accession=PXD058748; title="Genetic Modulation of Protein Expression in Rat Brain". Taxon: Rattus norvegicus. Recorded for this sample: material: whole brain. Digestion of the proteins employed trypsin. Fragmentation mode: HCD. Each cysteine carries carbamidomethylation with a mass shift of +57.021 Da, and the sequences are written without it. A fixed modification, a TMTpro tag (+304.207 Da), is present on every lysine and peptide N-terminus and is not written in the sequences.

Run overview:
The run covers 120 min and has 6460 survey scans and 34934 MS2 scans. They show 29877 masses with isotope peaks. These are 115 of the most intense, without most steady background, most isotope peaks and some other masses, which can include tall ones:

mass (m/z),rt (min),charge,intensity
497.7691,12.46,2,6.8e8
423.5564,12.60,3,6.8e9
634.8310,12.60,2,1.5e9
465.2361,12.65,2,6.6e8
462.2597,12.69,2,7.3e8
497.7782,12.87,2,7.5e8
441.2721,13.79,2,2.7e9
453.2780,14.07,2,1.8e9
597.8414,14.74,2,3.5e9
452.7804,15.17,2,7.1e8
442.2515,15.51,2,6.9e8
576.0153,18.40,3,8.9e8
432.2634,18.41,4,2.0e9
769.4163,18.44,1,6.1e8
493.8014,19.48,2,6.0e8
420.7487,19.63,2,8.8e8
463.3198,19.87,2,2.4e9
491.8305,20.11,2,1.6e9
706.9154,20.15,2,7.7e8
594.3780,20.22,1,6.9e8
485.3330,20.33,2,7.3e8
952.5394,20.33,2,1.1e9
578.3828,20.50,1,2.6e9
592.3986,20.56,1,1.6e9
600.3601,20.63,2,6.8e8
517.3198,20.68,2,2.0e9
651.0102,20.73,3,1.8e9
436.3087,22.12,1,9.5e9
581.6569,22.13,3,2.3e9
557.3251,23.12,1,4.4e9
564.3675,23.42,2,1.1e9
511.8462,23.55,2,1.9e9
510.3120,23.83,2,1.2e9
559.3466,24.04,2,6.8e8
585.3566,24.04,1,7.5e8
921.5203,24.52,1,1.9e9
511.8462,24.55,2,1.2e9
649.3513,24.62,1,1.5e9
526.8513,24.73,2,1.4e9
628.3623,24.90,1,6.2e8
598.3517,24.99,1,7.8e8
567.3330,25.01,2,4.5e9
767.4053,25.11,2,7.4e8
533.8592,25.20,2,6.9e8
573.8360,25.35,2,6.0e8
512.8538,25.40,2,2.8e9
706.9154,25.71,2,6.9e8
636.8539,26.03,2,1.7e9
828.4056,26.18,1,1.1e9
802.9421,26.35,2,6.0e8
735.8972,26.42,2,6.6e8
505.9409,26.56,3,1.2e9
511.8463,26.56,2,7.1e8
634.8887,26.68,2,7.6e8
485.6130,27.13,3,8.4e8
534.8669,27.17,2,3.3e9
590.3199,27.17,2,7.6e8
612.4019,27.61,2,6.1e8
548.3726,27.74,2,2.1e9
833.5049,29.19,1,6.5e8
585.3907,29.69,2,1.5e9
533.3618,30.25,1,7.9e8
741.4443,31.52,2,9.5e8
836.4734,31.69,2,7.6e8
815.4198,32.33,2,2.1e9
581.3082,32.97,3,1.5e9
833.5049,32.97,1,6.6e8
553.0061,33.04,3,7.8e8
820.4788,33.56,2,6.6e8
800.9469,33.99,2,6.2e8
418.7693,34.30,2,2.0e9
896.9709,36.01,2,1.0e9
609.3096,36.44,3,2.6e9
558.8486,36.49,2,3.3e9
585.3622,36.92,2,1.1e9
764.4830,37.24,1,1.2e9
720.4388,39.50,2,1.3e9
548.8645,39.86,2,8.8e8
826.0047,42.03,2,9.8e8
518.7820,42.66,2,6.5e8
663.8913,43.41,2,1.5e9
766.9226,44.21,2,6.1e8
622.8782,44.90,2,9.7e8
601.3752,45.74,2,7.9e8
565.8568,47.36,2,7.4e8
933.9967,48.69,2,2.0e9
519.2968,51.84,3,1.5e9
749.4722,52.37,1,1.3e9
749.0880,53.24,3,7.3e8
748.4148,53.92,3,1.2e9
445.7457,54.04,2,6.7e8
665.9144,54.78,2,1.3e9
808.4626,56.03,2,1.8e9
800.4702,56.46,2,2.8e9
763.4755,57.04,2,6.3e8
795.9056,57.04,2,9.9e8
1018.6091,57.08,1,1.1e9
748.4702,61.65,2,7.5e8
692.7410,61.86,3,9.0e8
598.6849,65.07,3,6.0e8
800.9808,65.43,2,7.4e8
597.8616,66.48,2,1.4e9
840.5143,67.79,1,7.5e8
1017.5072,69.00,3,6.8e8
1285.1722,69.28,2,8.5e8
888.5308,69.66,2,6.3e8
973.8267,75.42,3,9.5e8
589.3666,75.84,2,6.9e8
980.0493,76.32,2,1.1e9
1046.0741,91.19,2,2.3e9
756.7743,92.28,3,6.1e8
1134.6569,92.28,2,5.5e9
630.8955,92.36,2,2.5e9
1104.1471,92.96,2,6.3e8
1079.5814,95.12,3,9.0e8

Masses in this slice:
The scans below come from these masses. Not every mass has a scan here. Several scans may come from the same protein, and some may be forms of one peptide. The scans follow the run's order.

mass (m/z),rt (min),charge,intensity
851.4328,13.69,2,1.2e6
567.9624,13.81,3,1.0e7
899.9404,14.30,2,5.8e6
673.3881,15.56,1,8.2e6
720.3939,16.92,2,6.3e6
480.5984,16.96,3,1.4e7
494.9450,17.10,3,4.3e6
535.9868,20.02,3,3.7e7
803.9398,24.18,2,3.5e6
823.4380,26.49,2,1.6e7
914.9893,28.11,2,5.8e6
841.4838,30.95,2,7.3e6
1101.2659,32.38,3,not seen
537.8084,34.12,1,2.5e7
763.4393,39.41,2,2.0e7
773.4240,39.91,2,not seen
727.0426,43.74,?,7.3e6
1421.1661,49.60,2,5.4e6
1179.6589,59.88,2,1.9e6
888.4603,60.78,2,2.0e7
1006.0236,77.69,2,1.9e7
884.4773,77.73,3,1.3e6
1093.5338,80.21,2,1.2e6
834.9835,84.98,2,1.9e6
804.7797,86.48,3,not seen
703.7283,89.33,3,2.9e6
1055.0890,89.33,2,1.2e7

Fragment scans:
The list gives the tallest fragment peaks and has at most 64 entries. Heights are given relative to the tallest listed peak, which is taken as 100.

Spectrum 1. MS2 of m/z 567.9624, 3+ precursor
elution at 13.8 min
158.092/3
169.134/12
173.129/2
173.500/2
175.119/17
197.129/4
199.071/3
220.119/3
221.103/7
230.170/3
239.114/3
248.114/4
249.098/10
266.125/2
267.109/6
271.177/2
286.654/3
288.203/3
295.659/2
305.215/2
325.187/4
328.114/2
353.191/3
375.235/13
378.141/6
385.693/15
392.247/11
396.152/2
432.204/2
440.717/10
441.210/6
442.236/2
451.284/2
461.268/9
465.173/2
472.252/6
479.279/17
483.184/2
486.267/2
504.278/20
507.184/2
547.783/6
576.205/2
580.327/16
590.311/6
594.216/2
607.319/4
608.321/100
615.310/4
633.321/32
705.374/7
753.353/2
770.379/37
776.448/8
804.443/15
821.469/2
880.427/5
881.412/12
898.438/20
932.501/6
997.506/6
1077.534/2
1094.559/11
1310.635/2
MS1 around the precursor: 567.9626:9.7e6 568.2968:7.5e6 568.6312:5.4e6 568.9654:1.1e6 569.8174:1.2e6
Peak annotations: [(175.119, "y1"), (288.203, "y2"), (375.235, "y3"), (504.278, "y4"), (633.321, "y5"), (770.379, "y6"), (385.693, "y6++"), (898.438, "y7"), (997.506, "y8"), (1094.559, "y9"), (547.783, "y9++"), (1310.635, "y11"), (392.247, "b1"), (479.279, "b2"), (608.321, "b3"), (705.374, "b4"), (804.443, "b5"), (932.501, "b6"), (158.092, "y1-NH3"), (271.177, "y2-NH3"), (486.267, "y4-H2O"), (615.310, "y5-H2O"), (753.353, "y6-NH3"), (880.427, "y7-H2O"), (881.412, "y7-NH3"), (440.717, "y7-H2O++"), (441.210, "y7-NH3++"), (1077.534, "y9-NH3"), (461.268, "b2-H2O"), (590.311, "b3-H2O"), (451.284, "a2"), (580.327, "a3"), (776.448, "a5"), (169.134, "int PV-CO"), (197.129, "int PV"), (239.114, "int HE-CO"), (249.098, "int HE-H2O"), (266.125, "int QH"), (267.109, "int HE"), (325.187, "int PVQ"), (378.141, "int HEE-H2O"), (396.152, "int HEE"), (483.184, "int HEES"), (305.215, "intact tag")]
Candidate: SSEPVQHEESIR
P(correct): 0.99
Protein: Tight junction protein 2 (Tjp2, A0ABK0LFN1)

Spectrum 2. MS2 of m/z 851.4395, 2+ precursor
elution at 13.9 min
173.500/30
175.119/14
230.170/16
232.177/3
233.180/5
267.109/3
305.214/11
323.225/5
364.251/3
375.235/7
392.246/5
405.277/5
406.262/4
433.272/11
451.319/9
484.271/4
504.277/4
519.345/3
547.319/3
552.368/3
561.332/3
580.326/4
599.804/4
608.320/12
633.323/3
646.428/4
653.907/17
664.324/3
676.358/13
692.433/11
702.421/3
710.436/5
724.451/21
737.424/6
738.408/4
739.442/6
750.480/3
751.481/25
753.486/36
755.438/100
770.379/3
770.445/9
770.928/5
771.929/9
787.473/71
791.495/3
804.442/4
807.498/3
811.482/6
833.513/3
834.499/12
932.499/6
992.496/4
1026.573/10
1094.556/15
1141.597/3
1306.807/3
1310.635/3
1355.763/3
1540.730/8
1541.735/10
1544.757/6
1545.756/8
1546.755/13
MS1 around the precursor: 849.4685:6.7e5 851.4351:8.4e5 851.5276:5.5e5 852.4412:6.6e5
Same neutral mass as scan 1, in a different charge state and at about the same time. The peaks in common include that scan's b6, y1, y3, y4, y5, y6, y9 and y11.
Peak annotations: [(175.119, "y1"), (375.235, "y3"), (504.277, "y4"), (633.323, "y5"), (770.379, "y6"), (1094.556, "y9"), (1310.635, "y11"), (392.246, "b1"), (608.320, "b3"), (804.442, "b5"), (932.499, "b6"), (599.804, "b8++"), (664.324, "b9++"), (364.251, "a1"), (580.326, "a3"), (305.214, "intact tag")]
Candidate: SSEPVQHEESIR
P(correct): 0.90
Protein: Tight junction protein 2 (Tjp2, A0ABK0LFN1)

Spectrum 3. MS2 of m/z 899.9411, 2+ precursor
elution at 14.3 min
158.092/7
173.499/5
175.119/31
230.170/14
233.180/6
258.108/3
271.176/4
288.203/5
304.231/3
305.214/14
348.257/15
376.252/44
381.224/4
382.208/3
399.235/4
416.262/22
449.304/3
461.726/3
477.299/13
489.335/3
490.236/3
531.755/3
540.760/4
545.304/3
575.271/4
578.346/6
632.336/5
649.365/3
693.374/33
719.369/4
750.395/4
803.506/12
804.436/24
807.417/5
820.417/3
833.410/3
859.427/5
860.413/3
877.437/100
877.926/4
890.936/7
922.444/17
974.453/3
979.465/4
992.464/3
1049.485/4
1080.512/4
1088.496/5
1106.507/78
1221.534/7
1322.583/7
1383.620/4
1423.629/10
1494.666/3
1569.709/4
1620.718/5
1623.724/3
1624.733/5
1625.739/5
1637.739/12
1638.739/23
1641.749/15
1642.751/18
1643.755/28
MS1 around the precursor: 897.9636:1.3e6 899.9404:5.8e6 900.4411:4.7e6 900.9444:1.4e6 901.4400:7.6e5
Peak annotations: [(175.119, "y1"), (288.203, "y2"), (416.262, "y3"), (545.304, "y4"), (632.336, "y5"), (719.369, "y6"), (820.417, "y7"), (877.437, "y8"), (992.464, "y9"), (1049.485, "y10"), (1106.507, "y11"), (1221.534, "y12"), (1322.583, "y13"), (1423.629, "y14"), (376.252, "b1"), (477.299, "b2"), (578.346, "b3"), (693.374, "b4"), (750.395, "b5"), (807.417, "b6"), (922.444, "b7"), (979.465, "b8"), (1080.512, "b9"), (1383.620, "b12"), (158.092, "y1-NH3"), (271.176, "y2-NH3"), (399.235, "y3-NH3"), (859.427, "y8-H2O"), (860.413, "y8-NH3"), (974.453, "y9-H2O"), (1088.496, "y11-H2O"), (348.257, "a1"), (449.304, "a2"), (890.936, "precursor-H2O++"), (258.108, "int EQ"), (305.214, "intact tag")]
Candidate: ATTDGGDGTSSEQIR
P(correct): 0.99
Protein: Contactin-3 (Cntn3, Q62682)

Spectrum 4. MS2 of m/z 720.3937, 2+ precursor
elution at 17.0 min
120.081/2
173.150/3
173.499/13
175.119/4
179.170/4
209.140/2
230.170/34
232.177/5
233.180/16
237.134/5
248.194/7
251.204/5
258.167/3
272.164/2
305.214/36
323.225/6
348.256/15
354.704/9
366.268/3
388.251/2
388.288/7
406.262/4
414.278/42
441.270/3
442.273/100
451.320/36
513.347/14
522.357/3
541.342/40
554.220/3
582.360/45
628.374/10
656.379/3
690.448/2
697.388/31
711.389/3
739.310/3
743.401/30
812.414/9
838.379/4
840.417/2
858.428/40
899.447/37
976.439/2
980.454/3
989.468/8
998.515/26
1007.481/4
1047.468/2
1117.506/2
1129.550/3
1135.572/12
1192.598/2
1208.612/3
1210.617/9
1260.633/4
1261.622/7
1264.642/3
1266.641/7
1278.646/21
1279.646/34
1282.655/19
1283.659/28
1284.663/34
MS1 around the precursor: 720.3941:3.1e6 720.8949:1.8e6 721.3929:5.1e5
Peak annotations: [(451.320, "y1"), (582.360, "y2"), (697.388, "y3"), (812.414, "y4"), (899.447, "y5"), (998.515, "y6"), (442.273, "b1"), (541.342, "b2"), (628.374, "b3"), (743.401, "b4"), (858.428, "b5"), (989.468, "b6"), (840.417, "b5-H2O"), (414.278, "a1"), (513.347, "a2"), (711.389, "precursor-H2O++"), (305.214, "intact tag")]
Candidate: HVSDDMK
P(correct): 0.99
Protein: Adenylyl cyclase-associated protein 1 (Cap1, Q08163)

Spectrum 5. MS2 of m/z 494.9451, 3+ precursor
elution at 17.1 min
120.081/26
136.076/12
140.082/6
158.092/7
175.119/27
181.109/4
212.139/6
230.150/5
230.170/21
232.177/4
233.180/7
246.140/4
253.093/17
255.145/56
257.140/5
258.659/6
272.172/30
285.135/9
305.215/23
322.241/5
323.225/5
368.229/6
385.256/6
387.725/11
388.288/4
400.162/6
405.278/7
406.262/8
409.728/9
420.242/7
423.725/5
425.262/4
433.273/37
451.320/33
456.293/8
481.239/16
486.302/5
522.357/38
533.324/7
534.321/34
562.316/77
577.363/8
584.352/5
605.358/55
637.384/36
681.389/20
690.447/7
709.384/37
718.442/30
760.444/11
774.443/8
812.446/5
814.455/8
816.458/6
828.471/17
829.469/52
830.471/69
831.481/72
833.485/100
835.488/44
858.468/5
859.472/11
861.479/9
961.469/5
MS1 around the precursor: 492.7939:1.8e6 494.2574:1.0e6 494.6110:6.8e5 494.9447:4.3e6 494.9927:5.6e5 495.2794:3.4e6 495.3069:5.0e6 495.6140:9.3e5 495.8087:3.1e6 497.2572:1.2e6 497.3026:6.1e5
Peak annotations: [(451.320, "y1"), (522.357, "y2"), (637.384, "y3"), (774.443, "y4"), (387.725, "y4++"), (433.273, "b1"), (562.316, "b2"), (709.384, "b3"), (423.725, "b4++"), (961.469, "b5"), (481.239, "b5++"), (405.278, "a1"), (534.321, "a2"), (681.389, "a3"), (400.162, "int FHD"), (120.081, "imm. F"), (305.215, "intact tag")]
Candidate: QEFHDAK
P(correct): 0.99
Protein: threonine--tRNA ligase (Tars1, A0A0G2K9V6)

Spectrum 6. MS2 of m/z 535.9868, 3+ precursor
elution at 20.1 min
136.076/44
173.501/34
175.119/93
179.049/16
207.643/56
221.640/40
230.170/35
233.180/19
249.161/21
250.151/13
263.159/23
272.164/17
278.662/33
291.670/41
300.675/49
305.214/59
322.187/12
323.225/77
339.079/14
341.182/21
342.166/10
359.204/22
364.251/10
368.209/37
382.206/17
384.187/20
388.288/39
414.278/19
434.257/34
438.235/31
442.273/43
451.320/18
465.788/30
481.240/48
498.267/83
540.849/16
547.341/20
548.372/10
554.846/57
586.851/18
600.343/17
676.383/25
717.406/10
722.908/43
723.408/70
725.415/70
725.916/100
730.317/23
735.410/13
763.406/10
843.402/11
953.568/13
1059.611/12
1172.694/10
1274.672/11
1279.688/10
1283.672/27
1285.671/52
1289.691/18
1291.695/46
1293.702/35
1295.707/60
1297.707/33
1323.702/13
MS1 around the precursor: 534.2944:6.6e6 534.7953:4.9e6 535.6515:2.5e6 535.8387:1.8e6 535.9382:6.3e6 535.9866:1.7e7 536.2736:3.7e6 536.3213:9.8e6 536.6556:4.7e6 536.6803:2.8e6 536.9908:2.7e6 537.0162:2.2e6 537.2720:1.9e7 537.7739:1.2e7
Peak annotations: [(175.119, "y1"), (498.267, "y4"), (465.788, "y5++"), (1059.611, "y6"), (1172.694, "y7"), (586.851, "y7++"), (434.257, "b1"), (547.341, "b2"), (676.383, "b3"), (554.846, "b4++"), (384.187, "y3-NH3"), (481.240, "y4-NH3"), (305.214, "intact tag")]
Candidate: EIEKPPER
P(correct): 0.98
Protein: Zinc finger MYM-type containing 3 (Zmym3, A0A8I6A895)

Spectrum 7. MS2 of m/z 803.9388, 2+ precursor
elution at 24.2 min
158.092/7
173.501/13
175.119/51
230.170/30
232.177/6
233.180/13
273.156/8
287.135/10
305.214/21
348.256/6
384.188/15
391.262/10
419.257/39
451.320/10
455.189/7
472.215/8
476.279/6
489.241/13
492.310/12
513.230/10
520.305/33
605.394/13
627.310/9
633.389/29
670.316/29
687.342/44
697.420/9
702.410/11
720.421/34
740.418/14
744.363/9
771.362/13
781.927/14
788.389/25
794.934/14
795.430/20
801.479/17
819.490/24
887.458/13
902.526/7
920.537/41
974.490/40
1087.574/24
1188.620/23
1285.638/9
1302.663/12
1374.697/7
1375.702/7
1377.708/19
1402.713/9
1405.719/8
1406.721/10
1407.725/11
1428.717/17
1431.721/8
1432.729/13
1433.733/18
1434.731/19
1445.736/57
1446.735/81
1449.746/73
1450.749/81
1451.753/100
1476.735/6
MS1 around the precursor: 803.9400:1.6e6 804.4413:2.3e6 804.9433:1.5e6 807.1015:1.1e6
Peak annotations: [(175.119, "y1"), (489.241, "y4"), (687.342, "y6"), (788.389, "y7"), (887.458, "y8"), (974.490, "y9"), (1087.574, "y10"), (1188.620, "y11"), (419.257, "b1"), (520.305, "b2"), (633.389, "b3"), (720.421, "b4"), (819.490, "b5"), (920.537, "b6"), (158.092, "y1-NH3"), (287.135, "y2-NH3"), (472.215, "y4-NH3"), (670.316, "y6-NH3"), (771.362, "y7-NH3"), (702.410, "b4-H2O"), (801.479, "b5-H2O"), (902.526, "b6-H2O"), (391.262, "a1"), (492.310, "a2"), (605.394, "a3"), (794.934, "precursor-H2O++"), (795.430, "precursor-NH3++"), (384.188, "int PTGQ"), (513.230, "int PTGQE"), (305.214, "intact tag")]
Candidate: NTLSVTPTGQER
P(correct): 0.99
Protein: Human immunodeficiency virus type I enhancer-binding protein 2 homolog (Hivep2, Q00900)

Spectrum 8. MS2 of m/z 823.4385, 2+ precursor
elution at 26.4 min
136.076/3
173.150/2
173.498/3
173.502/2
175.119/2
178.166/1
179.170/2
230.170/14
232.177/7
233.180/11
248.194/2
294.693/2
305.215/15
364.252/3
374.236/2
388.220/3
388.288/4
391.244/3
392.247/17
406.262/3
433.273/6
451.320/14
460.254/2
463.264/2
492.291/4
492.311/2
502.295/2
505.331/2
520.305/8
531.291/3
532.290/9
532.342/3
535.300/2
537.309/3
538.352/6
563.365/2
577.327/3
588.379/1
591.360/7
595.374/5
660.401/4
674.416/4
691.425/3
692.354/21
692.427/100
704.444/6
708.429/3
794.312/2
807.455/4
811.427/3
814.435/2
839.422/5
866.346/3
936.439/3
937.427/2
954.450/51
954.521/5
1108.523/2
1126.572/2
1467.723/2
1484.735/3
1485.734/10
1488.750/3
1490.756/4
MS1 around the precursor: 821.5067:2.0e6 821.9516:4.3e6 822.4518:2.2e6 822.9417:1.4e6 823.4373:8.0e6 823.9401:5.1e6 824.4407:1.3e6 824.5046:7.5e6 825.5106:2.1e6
Peak annotations: [(451.320, "y1"), (538.352, "y2"), (595.374, "y3"), (692.427, "y4"), (807.455, "y5"), (954.521, "y6"), (1126.572, "y8"), (392.247, "b1"), (520.305, "b2"), (577.327, "b3"), (692.354, "b4"), (839.422, "b5"), (954.450, "b6"), (1108.523, "b8"), (674.416, "y4-H2O"), (502.295, "b2-H2O"), (936.439, "b6-H2O"), (937.427, "b6-NH3"), (364.252, "a1"), (492.311, "a2"), (811.427, "a5"), (814.435, "precursor-H2O++"), (305.215, "intact tag")]
Candidate: SQGDFDPGSK
P(correct): 0.99
Protein: Angiotensin-converting enzyme (Ace, P47820)

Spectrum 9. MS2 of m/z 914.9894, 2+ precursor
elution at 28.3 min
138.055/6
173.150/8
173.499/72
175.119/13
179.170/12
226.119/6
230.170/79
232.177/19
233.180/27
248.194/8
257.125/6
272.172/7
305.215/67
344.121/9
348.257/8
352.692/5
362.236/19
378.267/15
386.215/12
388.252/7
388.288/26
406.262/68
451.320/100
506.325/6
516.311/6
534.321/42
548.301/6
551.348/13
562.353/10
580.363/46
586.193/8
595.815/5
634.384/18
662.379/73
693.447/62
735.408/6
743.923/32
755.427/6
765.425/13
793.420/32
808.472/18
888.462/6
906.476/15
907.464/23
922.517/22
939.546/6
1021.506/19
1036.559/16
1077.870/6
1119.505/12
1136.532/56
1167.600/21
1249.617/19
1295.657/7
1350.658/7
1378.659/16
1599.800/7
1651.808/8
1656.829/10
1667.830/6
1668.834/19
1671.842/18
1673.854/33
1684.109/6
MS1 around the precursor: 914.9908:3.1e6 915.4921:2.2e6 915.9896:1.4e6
Peak annotations: [(451.320, "y1"), (580.363, "y2"), (693.447, "y3"), (808.472, "y4"), (922.517, "y5"), (1036.559, "y6"), (1167.600, "y7"), (1295.657, "y8"), (406.262, "b1"), (534.321, "b2"), (662.379, "b3"), (793.420, "b4"), (907.464, "b5"), (1021.506, "b6"), (1136.532, "b7"), (1249.617, "b8"), (1378.659, "b9"), (562.353, "y2-H2O"), (516.311, "b2-H2O"), (1119.505, "b7-NH3"), (378.267, "a1"), (506.325, "a2"), (634.384, "a3"), (765.425, "a4"), (1350.658, "a9"), (906.476, "precursor-NH3++"), (257.125, "int QQ"), (344.121, "int NND"), (305.215, "intact tag")]
Candidate: TQQMNNDLEK
P(correct): 0.99
Protein: Coiled coil domain containing 88A (Ccdc88a, A0ABK0LW68)

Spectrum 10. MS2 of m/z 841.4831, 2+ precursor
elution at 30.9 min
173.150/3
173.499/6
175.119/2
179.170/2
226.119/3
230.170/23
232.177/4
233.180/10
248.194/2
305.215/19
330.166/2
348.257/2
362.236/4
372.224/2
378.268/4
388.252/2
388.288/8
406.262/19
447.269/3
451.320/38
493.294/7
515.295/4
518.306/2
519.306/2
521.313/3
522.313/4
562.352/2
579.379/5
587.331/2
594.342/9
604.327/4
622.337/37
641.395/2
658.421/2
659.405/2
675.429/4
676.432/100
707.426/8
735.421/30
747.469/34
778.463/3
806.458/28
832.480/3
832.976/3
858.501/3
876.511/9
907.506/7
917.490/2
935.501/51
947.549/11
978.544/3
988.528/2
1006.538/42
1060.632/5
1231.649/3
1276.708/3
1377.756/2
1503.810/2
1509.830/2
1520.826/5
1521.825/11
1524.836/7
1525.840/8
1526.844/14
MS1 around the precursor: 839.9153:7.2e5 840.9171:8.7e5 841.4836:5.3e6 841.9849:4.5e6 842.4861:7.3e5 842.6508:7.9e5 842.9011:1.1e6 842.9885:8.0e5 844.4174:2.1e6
Peak annotations: [(451.320, "y1"), (579.379, "y2"), (676.432, "y3"), (747.469, "y4"), (876.511, "y5"), (947.549, "y6"), (1060.632, "y7"), (1276.708, "y9"), (406.262, "b1"), (493.294, "b2"), (622.337, "b3"), (735.421, "b4"), (806.458, "b5"), (935.501, "b6"), (1006.538, "b7"), (1231.649, "b9"), (562.352, "y2-NH3"), (658.421, "y3-H2O"), (659.405, "y3-NH3"), (858.501, "y5-H2O"), (604.327, "b3-H2O"), (917.490, "b6-H2O"), (988.528, "b7-H2O"), (378.268, "a1"), (594.342, "a3"), (707.426, "a4"), (778.463, "a5"), (907.506, "a6"), (978.544, "a7"), (832.480, "precursor-H2O++"), (832.976, "precursor-NH3++"), (226.119, "int PQ"), (330.166, "int SEL"), (305.215, "intact tag")]
Candidate: TSELAEAPQK
P(correct): 0.99
Protein: Coiled coil domain containing 88A (Ccdc88a, A0ABK0LW68)

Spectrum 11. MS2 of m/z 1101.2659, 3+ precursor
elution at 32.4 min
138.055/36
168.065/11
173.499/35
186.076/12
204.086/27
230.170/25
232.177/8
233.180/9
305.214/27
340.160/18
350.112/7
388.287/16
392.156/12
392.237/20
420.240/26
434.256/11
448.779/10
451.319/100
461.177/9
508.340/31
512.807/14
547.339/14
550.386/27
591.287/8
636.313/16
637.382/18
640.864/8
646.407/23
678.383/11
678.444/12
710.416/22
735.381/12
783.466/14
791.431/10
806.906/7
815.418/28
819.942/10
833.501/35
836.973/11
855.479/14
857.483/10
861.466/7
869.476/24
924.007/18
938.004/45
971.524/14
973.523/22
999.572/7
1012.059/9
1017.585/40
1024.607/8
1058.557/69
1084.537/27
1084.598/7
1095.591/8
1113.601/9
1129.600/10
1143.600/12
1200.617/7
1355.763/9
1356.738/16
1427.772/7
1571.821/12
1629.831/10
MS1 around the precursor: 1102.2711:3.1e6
Peak annotations: [(451.319, "y1"), (508.340, "y2"), (637.382, "y3"), (833.501, "y5"), (1017.585, "y7"), (1356.738, "y10"), (1427.772, "y11"), (420.240, "b1"), (636.313, "b3"), (735.381, "b4"), (1355.763, "b7"), (678.383, "b7++"), (791.431, "b9++"), (819.942, "b10++"), (869.476, "b11++"), (938.004, "b12++"), (973.523, "b13++"), (999.572, "y7-H2O"), (1095.591, "precursor-NH3+++"), (340.160, "int PNQ"), (591.287, "int PEGVHA"), (305.214, "intact tag")]
Candidate: DSEVSTKPEGVHAPNQPSPVEGK
P(correct): 0.99
Protein: Reticulon (Rtn1, M0R608)

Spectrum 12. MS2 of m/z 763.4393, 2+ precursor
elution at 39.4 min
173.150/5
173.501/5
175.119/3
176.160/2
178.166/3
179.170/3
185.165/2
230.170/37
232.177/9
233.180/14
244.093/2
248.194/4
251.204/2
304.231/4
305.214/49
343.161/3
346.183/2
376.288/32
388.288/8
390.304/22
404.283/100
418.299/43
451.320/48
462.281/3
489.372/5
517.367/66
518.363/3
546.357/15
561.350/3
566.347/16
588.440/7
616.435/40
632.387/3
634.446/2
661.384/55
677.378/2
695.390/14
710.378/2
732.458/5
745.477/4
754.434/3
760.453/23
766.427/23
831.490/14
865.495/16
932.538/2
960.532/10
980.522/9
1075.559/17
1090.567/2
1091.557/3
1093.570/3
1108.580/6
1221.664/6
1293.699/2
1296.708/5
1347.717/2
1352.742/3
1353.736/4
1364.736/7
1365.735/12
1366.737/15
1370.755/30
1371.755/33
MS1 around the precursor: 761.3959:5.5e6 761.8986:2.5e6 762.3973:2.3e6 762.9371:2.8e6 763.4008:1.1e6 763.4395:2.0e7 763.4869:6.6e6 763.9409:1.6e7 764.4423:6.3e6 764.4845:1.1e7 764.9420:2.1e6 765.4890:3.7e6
Peak annotations: [(451.320, "y1"), (566.347, "y2"), (695.390, "y3"), (766.427, "y4"), (865.495, "y5"), (980.522, "y6"), (1108.580, "y7"), (418.299, "b1"), (546.357, "b2"), (661.384, "b3"), (760.453, "b4"), (831.490, "b5"), (960.532, "b6"), (1075.559, "b7"), (677.378, "y3-H2O"), (1090.567, "y7-H2O"), (1091.557, "y7-NH3"), (390.304, "a1"), (518.363, "a2"), (732.458, "a4"), (932.538, "a6"), (754.434, "precursor-H2O++"), (343.161, "int QDV"), (305.214, "intact tag")]
Candidate: LQDVAEDK
P(correct): 0.99
Protein: Na(+)/dicarboxylate cotransporter 3 (Slc13a3, Q9Z0Z5)

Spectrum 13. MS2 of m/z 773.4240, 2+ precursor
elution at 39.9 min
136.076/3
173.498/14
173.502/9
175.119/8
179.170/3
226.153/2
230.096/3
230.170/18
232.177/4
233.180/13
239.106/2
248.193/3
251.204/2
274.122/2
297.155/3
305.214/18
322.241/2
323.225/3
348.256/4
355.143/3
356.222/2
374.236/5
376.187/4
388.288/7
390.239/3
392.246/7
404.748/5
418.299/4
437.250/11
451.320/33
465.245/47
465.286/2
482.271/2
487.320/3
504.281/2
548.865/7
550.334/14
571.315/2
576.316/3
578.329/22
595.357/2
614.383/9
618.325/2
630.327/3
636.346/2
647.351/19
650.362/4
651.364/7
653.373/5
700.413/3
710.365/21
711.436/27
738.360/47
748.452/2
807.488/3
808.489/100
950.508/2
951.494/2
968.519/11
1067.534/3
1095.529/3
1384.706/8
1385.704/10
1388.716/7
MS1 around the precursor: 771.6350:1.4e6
Peak annotations: [(451.320, "y1"), (614.383, "y2"), (711.436, "y3"), (808.489, "y4"), (404.748, "y4++"), (968.519, "y5"), (465.245, "b1"), (578.329, "b2"), (738.360, "b3"), (1095.529, "b6"), (951.494, "y5-NH3"), (437.250, "a1"), (550.334, "a2"), (710.365, "a3"), (1067.534, "a6"), (274.122, "int IC"), (355.143, "int CPP"), (136.076, "imm. Y"), (305.214, "intact tag")]
Candidate: CICPPYK
P(correct): 0.99
Protein: TMEM9 domain family, member B (Tmem9b, D3ZW49)

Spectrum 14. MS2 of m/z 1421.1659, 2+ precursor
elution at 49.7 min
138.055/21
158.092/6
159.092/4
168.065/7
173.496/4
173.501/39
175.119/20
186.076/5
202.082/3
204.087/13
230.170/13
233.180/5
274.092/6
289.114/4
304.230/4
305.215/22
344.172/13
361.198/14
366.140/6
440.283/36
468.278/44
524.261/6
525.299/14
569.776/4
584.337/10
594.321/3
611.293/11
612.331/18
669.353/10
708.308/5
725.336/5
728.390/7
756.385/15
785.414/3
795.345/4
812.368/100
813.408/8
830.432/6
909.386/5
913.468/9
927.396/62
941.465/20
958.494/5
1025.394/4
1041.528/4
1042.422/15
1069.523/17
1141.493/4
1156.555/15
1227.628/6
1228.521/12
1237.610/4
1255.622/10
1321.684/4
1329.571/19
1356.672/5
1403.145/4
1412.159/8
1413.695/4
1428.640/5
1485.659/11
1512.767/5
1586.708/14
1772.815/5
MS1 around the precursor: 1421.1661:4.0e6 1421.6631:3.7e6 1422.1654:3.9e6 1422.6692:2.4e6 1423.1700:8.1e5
Peak annotations: [(175.119, "y1"), (361.198, "y2"), (524.261, "y3"), (611.293, "y4"), (725.336, "y5"), (812.368, "y6"), (927.396, "y7"), (1042.422, "y8"), (1141.493, "y9"), (1228.521, "y10"), (1329.571, "y11"), (1428.640, "y12"), (1485.659, "y13"), (1586.708, "y14"), (1772.815, "y16"), (468.278, "b1"), (525.299, "b2"), (612.331, "b3"), (669.353, "b4"), (756.385, "b5"), (813.408, "b6"), (941.465, "b7"), (1069.523, "b8"), (1156.555, "b9"), (1255.622, "b10"), (1356.672, "b11"), (1413.695, "b12"), (1512.767, "b13"), (158.092, "y1-NH3"), (344.172, "y2-NH3"), (708.308, "y5-NH3"), (795.345, "y6-NH3"), (909.386, "y7-H2O"), (1025.394, "y8-NH3"), (594.321, "b3-H2O"), (1237.610, "b10-H2O"), (440.283, "a1"), (584.337, "a3"), (728.390, "a5"), (785.414, "a6"), (913.468, "a7"), (1041.528, "a8"), (1227.628, "a10"), (1412.159, "precursor-H2O++"), (202.082, "int SN"), (289.114, "int SNS"), (159.092, "imm. W"), (305.215, "intact tag")]
Candidate: YGSGSGQQSVTGVTSVDDSNSYWR
P(correct): 0.99
Protein: Stromal cell derived factor 2 (Sdf2, D4A4H5)

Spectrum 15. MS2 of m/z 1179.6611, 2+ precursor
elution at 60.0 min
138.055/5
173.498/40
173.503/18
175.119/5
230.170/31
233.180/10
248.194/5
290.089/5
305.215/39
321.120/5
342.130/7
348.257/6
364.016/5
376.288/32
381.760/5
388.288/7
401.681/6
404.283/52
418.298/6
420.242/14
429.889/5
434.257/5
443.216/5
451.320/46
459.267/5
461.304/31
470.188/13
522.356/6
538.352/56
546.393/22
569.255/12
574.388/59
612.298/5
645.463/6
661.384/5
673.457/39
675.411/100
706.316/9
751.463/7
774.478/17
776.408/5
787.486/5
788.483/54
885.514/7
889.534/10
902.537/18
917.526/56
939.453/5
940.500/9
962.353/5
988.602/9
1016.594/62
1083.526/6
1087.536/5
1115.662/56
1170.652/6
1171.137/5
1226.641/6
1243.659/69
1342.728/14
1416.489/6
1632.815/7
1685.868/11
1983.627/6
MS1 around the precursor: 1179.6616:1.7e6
Peak annotations: [(451.320, "y1"), (538.352, "y2"), (675.411, "y3"), (774.478, "y4"), (902.537, "y5"), (1243.659, "y8"), (1342.728, "y9"), (1685.868, "y12"), (404.283, "b1"), (461.304, "b2"), (574.388, "b3"), (673.457, "b4"), (788.483, "b5"), (917.526, "b6"), (1016.594, "b7"), (1115.662, "b8"), (885.514, "y5-NH3"), (1226.641, "y8-NH3"), (940.500, "y14-H2O++"), (376.288, "a1"), (546.393, "a3"), (645.463, "a4"), (889.534, "a6"), (988.602, "a7"), (1170.652, "precursor-H2O++"), (342.130, "int PED"), (443.216, "int VDEV"), (470.188, "int PEDQ"), (569.255, "int PEDQV"), (706.316, "int PEDQVH"), (305.215, "intact tag")]
Candidate: VGLVDEVVPEDQVHSK
P(correct): 0.99
Protein: Enoyl-CoA delta isomerase 1, mitochondrial (Eci1, P23965)

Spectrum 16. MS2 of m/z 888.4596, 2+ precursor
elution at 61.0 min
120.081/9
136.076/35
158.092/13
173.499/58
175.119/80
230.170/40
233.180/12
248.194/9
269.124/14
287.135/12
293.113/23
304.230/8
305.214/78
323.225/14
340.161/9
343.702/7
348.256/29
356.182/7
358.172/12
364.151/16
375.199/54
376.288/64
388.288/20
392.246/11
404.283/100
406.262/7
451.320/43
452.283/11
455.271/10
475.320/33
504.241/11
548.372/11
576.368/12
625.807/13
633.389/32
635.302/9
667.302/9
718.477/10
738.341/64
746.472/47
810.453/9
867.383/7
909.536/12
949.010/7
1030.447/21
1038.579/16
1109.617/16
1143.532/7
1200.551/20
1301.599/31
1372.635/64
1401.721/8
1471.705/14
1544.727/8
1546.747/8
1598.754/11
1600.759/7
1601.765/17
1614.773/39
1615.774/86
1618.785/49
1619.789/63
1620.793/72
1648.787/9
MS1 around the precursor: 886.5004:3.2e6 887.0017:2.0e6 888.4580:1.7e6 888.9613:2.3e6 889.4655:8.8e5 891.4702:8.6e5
Peak annotations: [(175.119, "y1"), (375.199, "y3"), (504.241, "y4"), (667.302, "y5"), (738.341, "y6"), (867.383, "y7"), (1030.447, "y8"), (1143.532, "y9"), (1200.551, "y10"), (1301.599, "y11"), (1372.635, "y12"), (404.283, "b1"), (475.320, "b2"), (576.368, "b3"), (633.389, "b4"), (746.472, "b5"), (909.536, "b6"), (1038.579, "b7"), (1109.617, "b8"), (1401.721, "b10"), (158.092, "y1-NH3"), (287.135, "y2-NH3"), (358.172, "y3-NH3"), (376.288, "a1"), (548.372, "a3"), (718.477, "a5"), (293.113, "int YE"), (364.151, "int YEA"), (136.076, "imm. Y"), (305.214, "intact tag")]
Candidate: VATGLYEAYEAER
P(correct): 0.99
Protein: Coiled-coil domain containing 177 (Ccdc177, D4A8V2)

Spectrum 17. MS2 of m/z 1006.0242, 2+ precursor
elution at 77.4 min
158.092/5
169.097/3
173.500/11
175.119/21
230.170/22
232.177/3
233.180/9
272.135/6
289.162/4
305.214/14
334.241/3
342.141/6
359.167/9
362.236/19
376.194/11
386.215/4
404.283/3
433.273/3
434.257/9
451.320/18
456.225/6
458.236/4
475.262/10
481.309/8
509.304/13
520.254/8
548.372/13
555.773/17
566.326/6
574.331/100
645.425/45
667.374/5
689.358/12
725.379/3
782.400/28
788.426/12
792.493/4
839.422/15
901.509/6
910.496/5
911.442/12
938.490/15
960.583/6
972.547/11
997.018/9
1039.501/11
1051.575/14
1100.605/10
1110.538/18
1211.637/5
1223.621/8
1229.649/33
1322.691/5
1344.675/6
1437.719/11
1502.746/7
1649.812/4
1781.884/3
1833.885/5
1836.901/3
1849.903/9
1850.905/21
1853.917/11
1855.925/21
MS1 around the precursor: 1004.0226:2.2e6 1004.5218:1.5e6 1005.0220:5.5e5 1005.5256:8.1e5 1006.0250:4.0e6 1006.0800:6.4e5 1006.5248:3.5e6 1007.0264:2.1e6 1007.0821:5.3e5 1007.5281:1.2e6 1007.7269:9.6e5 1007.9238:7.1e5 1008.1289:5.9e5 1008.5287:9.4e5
Peak annotations: [(175.119, "y1"), (289.162, "y2"), (376.194, "y3"), (475.262, "y4"), (574.331, "y5"), (689.358, "y6"), (788.426, "y7"), (901.509, "y8"), (972.547, "y9"), (1100.605, "y10"), (1229.649, "y11"), (1344.675, "y12"), (1502.746, "y14"), (1649.812, "y15"), (362.236, "b1"), (509.304, "b2"), (566.326, "b3"), (667.374, "b4"), (782.400, "b5"), (911.442, "b6"), (1039.501, "b7"), (1110.538, "b8"), (1223.621, "b9"), (1322.691, "b10"), (1437.719, "b11"), (158.092, "y1-NH3"), (272.135, "y2-NH3"), (359.167, "y3-NH3"), (458.236, "y4-NH3"), (1211.637, "y11-H2O"), (334.241, "a1"), (481.309, "a2"), (997.018, "precursor-H2O++"), (305.214, "intact tag")]
Candidate: GFGTDEQAIVDVVSNR
P(correct): 0.99
Protein: Annexin (Anxa7, F7F6D1)
Probable co-eluting peptide: EYGANVLPAFPPK [z=2] - y1 451.320, y2 548.372, y3 645.425, b4 725.379, y4 792.493, b5 839.422, b6 938.490, y6 960.583, b7 1051.575

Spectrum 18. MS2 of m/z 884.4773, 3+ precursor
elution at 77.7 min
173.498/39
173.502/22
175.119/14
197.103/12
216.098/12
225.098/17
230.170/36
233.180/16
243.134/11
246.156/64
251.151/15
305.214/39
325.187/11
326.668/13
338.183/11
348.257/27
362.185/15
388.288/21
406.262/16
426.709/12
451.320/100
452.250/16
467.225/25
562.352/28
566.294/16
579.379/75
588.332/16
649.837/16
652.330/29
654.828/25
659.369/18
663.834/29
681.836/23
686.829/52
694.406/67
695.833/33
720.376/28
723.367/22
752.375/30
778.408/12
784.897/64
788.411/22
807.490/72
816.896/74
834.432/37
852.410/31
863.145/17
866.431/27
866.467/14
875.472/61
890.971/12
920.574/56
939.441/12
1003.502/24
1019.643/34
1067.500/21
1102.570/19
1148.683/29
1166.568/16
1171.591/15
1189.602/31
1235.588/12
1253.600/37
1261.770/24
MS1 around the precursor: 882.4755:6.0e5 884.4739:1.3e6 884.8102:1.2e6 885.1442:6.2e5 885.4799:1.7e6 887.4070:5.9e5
Peak annotations: [(451.320, "y1"), (579.379, "y2"), (694.406, "y3"), (807.490, "y4"), (920.574, "y5"), (1019.643, "y6"), (1148.683, "y7"), (1261.770, "y8"), (452.250, "b1"), (652.330, "b3"), (723.367, "b4"), (852.410, "b5"), (939.441, "b6"), (1067.500, "b7"), (1166.568, "b8"), (1253.600, "b9"), (695.833, "b10++"), (752.375, "b11++"), (816.896, "b12++"), (866.431, "b13++"), (562.352, "y2-NH3"), (588.332, "b3-CH4SO"), (659.369, "b4-CH4SO"), (788.411, "b5-CH4SO"), (1003.502, "b7-CH4SO"), (1102.570, "b8-CH4SO"), (1189.602, "b9-CH4SO"), (1235.588, "b9-H2O"), (686.829, "b10-H2O++"), (863.145, "precursor-CH4SO+++"), (197.103, "int SH-CO"), (216.098, "int SQ"), (225.098, "int SH"), (243.134, "int LE"), (251.151, "int HL"), (338.183, "int SHL"), (467.225, "int SHLE"), (305.214, "intact tag")]
Candidate: M(ox)AEAESQVSHLEVILDQK
P(correct): 0.99
Protein: ERC protein 2 (Erc2, Q8K3M6)

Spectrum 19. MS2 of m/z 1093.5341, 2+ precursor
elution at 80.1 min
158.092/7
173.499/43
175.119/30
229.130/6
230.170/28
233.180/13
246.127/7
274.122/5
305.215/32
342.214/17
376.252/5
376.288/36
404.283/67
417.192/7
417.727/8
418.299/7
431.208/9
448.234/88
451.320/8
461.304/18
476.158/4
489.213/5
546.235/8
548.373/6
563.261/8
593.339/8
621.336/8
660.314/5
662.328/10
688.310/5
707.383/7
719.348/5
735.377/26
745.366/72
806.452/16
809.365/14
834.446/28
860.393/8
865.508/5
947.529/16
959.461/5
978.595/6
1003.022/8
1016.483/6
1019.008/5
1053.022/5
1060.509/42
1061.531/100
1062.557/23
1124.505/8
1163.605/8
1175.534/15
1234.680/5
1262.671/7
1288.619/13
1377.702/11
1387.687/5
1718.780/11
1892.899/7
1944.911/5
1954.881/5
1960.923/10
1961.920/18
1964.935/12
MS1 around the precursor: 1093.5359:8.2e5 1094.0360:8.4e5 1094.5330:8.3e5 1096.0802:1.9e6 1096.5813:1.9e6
Peak annotations: [(175.119, "y1"), (448.234, "y3"), (563.261, "y4"), (662.328, "y5"), (809.365, "y6"), (1124.505, "y9"), (404.283, "b1"), (461.304, "b2"), (621.336, "b3"), (735.377, "b4"), (834.446, "b5"), (947.529, "b6"), (1062.557, "b7"), (1163.605, "b8"), (1262.671, "b9"), (1377.702, "b10"), (158.092, "y1-NH3"), (431.208, "y3-NH3"), (546.235, "y4-NH3"), (745.366, "y6-CH4SO"), (860.393, "y7-CH4SO"), (959.461, "y8-CH4SO"), (1060.509, "y9-CH4SO"), (1175.534, "y10-CH4SO"), (1288.619, "y11-CH4SO"), (1387.687, "y12-CH4SO"), (1718.780, "y15-CH4SO"), (376.288, "a1"), (593.339, "a3"), (707.383, "a4"), (806.452, "a5"), (1234.680, "a9"), (1061.531, "precursor-CH4SO++"), (246.127, "int CL-CO"), (274.122, "int CL"), (305.215, "intact tag")]
Candidate: VGCNVLDTVDM(ox)VDCLR
P(correct): 0.99
Protein: Neuroligin-3 (Nlgn3, Q62889)

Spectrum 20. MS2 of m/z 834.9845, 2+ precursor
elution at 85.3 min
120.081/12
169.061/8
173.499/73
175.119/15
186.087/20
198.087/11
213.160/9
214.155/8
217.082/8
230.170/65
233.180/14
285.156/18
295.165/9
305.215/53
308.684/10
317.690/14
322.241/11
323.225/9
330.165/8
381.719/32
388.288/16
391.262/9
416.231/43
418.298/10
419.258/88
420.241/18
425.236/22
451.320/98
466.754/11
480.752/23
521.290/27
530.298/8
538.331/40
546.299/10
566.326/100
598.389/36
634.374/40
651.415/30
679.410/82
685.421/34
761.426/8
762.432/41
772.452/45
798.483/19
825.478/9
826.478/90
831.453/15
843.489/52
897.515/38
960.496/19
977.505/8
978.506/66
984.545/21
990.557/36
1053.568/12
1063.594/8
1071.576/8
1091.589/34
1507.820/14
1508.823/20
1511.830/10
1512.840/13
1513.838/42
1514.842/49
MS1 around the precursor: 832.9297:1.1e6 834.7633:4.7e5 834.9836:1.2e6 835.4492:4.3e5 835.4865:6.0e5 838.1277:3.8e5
Peak annotations: [(451.320, "y1"), (598.389, "y2"), (685.421, "y3"), (772.452, "y4"), (843.489, "y5"), (990.557, "y6"), (419.258, "b1"), (566.326, "b2"), (679.410, "b3"), (826.478, "b4"), (897.515, "b5"), (984.545, "b6"), (1071.576, "b7"), (825.478, "y5-H2O"), (1053.568, "b7-H2O"), (391.262, "a1"), (538.331, "a2"), (651.415, "a3"), (798.483, "a4"), (120.081, "imm. F"), (305.215, "intact tag")]
Candidate: NFLFASSFK
P(correct): 0.99
Protein: Leucine-rich glioma-inactivated protein 1 (Lgi1, Q8K4Y5)

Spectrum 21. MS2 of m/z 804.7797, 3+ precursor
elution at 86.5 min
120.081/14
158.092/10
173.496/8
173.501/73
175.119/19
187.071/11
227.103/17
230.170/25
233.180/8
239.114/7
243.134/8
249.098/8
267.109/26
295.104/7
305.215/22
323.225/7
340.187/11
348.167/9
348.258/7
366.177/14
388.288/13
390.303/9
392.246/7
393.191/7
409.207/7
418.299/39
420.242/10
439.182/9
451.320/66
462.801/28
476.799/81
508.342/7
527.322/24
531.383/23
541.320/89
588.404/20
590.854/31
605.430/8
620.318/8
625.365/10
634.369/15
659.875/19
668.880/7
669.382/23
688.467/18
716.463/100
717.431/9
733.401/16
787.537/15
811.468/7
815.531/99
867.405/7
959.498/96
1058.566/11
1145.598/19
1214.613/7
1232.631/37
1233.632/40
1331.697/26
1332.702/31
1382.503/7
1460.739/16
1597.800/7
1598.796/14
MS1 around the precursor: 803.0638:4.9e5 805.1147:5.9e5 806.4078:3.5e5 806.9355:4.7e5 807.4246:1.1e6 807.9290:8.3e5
Peak annotations: [(175.119, "y1"), (393.191, "y3"), (620.318, "y5"), (733.401, "y6"), (959.498, "y8"), (1058.566, "y9"), (1145.598, "y10"), (1232.631, "y11"), (1331.697, "y12"), (1460.739, "y13"), (1597.800, "y14"), (418.299, "b1"), (531.383, "b2"), (588.404, "b3"), (716.463, "b4"), (815.531, "b5"), (476.799, "b6++"), (541.320, "b7++"), (590.854, "b8++"), (634.369, "b9++"), (158.092, "y1-NH3"), (1214.613, "y11-H2O"), (625.365, "b9-H2O++"), (668.880, "b10-H2O++"), (390.303, "a1"), (688.467, "a4"), (787.537, "a5"), (227.103, "int PE"), (239.114, "int HE-CO"), (243.134, "int EL"), (249.098, "int HE-H2O"), (267.109, "int HE"), (340.187, "int PEL"), (348.167, "int VHE-H2O"), (366.177, "int VHE"), (305.215, "intact tag"), (1233.632, "y11 isotope"), (1332.702, "y12 isotope")]
Candidate: LIGQVHEVSSVPELLNMSR
P(correct): 0.99
Protein: FRY microtubule binding protein (Fry, A0A096MKB4)

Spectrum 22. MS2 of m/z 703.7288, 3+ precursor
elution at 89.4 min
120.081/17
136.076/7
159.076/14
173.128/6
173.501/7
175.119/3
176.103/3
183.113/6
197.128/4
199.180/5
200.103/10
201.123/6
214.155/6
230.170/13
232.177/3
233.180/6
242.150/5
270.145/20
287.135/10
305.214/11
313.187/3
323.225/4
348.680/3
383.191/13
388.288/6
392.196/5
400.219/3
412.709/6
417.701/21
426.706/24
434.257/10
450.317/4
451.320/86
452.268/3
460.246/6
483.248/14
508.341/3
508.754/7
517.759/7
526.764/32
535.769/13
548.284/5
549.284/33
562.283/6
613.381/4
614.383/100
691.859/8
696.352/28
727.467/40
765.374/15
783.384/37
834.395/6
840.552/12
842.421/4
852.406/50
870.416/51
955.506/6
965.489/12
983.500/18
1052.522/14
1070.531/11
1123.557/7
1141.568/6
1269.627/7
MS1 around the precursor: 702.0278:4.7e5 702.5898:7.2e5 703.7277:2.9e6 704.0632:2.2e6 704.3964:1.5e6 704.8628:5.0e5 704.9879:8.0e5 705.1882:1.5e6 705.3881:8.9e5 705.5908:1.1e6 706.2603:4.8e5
Peak annotations: [(451.320, "y1"), (614.383, "y2"), (727.467, "y3"), (840.552, "y4"), (434.257, "b1"), (549.284, "b2"), (696.352, "b3"), (783.384, "b4"), (870.416, "b5"), (983.500, "b6"), (1070.531, "b7"), (1141.568, "b8"), (1269.627, "b9"), (765.374, "b4-H2O"), (852.406, "b5-H2O"), (965.489, "b6-H2O"), (1052.522, "b7-H2O"), (1123.557, "b8-H2O"), (842.421, "a5"), (955.506, "a6"), (159.076, "int SA"), (173.128, "int SL-CO"), (183.113, "int SL-H2O"), (200.103, "int AQ"), (201.123, "int SL"), (214.155, "int QL-CO"), (242.150, "int QL"), (287.135, "int SAQ"), (313.187, "int AQL"), (400.219, "int LSAQ"), (120.081, "imm. F"), (136.076, "imm. Y"), (305.214, "intact tag")]
Candidate: EDFSSLSAQLLYK
P(correct): 0.99
Protein: Ankyrin repeat and FYVE domain containing 1 (Ankfy1, A0A8I5Y6Q8)

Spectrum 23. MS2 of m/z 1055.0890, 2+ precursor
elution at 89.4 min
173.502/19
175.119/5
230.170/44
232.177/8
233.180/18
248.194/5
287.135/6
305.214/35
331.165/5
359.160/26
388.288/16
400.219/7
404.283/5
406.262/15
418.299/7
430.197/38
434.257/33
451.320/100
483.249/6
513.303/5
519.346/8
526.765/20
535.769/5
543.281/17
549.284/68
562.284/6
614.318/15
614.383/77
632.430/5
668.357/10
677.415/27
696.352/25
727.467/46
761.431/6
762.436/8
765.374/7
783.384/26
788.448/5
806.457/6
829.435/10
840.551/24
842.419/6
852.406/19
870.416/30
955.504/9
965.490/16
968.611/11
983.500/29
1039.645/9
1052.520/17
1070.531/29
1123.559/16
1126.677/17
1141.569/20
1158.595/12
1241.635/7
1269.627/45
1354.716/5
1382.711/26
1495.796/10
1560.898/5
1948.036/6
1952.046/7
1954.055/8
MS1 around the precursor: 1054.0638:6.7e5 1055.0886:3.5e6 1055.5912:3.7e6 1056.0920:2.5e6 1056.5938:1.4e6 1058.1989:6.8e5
The same neutral mass as scan 22, at another charge and at about the same time. Recurring here: scan 22's b6, b7, b8, b9, y1, y2, y3 and y4.
Peak annotations: [(451.320, "y1"), (614.383, "y2"), (727.467, "y3"), (840.551, "y4"), (968.611, "y5"), (1039.645, "y6"), (1126.677, "y7"), (1560.898, "y11"), (434.257, "b1"), (549.284, "b2"), (696.352, "b3"), (783.384, "b4"), (870.416, "b5"), (983.500, "b6"), (1070.531, "b7"), (1141.569, "b8"), (1269.627, "b9"), (1382.711, "b10"), (1495.796, "b11"), (765.374, "b4-H2O"), (852.406, "b5-H2O"), (965.490, "b6-H2O"), (1052.520, "b7-H2O"), (1123.559, "b8-H2O"), (406.262, "a1"), (668.357, "a3"), (842.419, "a5"), (955.504, "a6"), (1241.635, "a9"), (1354.716, "a10"), (287.135, "int SAQ"), (400.219, "int LSAQ"), (305.214, "intact tag")]
Candidate: EDFSSLSAQLLYK
P(correct): 0.99
Protein: Ankyrin repeat and FYVE domain containing 1 (Ankfy1, A0A8I5Y6Q8)

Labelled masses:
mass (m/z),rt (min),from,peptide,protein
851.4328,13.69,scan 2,SSEPVQHEESIR,Tjp2
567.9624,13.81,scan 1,SSEPVQHEESIR,Tjp2
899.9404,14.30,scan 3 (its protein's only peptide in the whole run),ATTDGGDGTSSEQIR,Cntn3 (rests on one peptide)
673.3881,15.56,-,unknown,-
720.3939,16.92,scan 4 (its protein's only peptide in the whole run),HVSDDMK,Cap1 (rests on one peptide)
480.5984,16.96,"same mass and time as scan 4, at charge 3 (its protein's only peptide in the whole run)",HVSDDMK,Cap1 (rests on one peptide)
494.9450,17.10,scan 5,QEFHDAK,Tars1
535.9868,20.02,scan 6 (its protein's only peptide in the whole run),EIEKPPER,Zmym3 (rests on one peptide)
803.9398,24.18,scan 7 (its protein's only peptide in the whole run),NTLSVTPTGQER,Hivep2 (rests on one peptide)
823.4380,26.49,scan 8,SQGDFDPGSK,Ace
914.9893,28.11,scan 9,TQQMNNDLEK,Ccdc88a
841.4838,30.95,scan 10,TSELAEAPQK,Ccdc88a
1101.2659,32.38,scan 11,DSEVSTKPEGVHAPNQPSPVEGK,Rtn1
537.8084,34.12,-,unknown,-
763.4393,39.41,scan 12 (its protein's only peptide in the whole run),LQDVAEDK,Slc13a3 (rests on one peptide)
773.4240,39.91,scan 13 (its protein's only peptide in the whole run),CICPPYK,Tmem9b (rests on one peptide)
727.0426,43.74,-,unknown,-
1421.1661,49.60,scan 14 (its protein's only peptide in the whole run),YGSGSGQQSVTGVTSVDDSNSYWR,Sdf2 (rests on one peptide)
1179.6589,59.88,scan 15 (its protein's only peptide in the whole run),VGLVDEVVPEDQVHSK,Eci1 (rests on one peptide)
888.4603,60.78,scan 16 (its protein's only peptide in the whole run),VATGLYEAYEAER,Ccdc177 (rests on one peptide)
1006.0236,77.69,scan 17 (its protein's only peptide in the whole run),GFGTDEQAIVDVVSNR,Anxa7 (rests on one peptide)
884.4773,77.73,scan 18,M(ox)AEAESQVSHLEVILDQK,Erc2
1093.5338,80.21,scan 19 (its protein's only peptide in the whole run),VGCNVLDTVDM(ox)VDCLR,Nlgn3 (rests on one peptide)
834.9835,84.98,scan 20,NFLFASSFK,Lgi1
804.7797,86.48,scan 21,LIGQVHEVSSVPELLNMSR,Fry
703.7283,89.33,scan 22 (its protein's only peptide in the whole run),EDFSSLSAQLLYK,Ankfy1 (rests on one peptide)
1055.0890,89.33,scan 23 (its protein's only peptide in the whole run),EDFSSLSAQLLYK,Ankfy1 (rests on one peptide)

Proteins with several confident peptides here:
- Scans 9 and 10: 2 peptides of Coiled coil domain containing 88A (Ccdc88a, A0ABK0LW68). These scans cover residues 439-448 and 918-927 of its 2016 residues.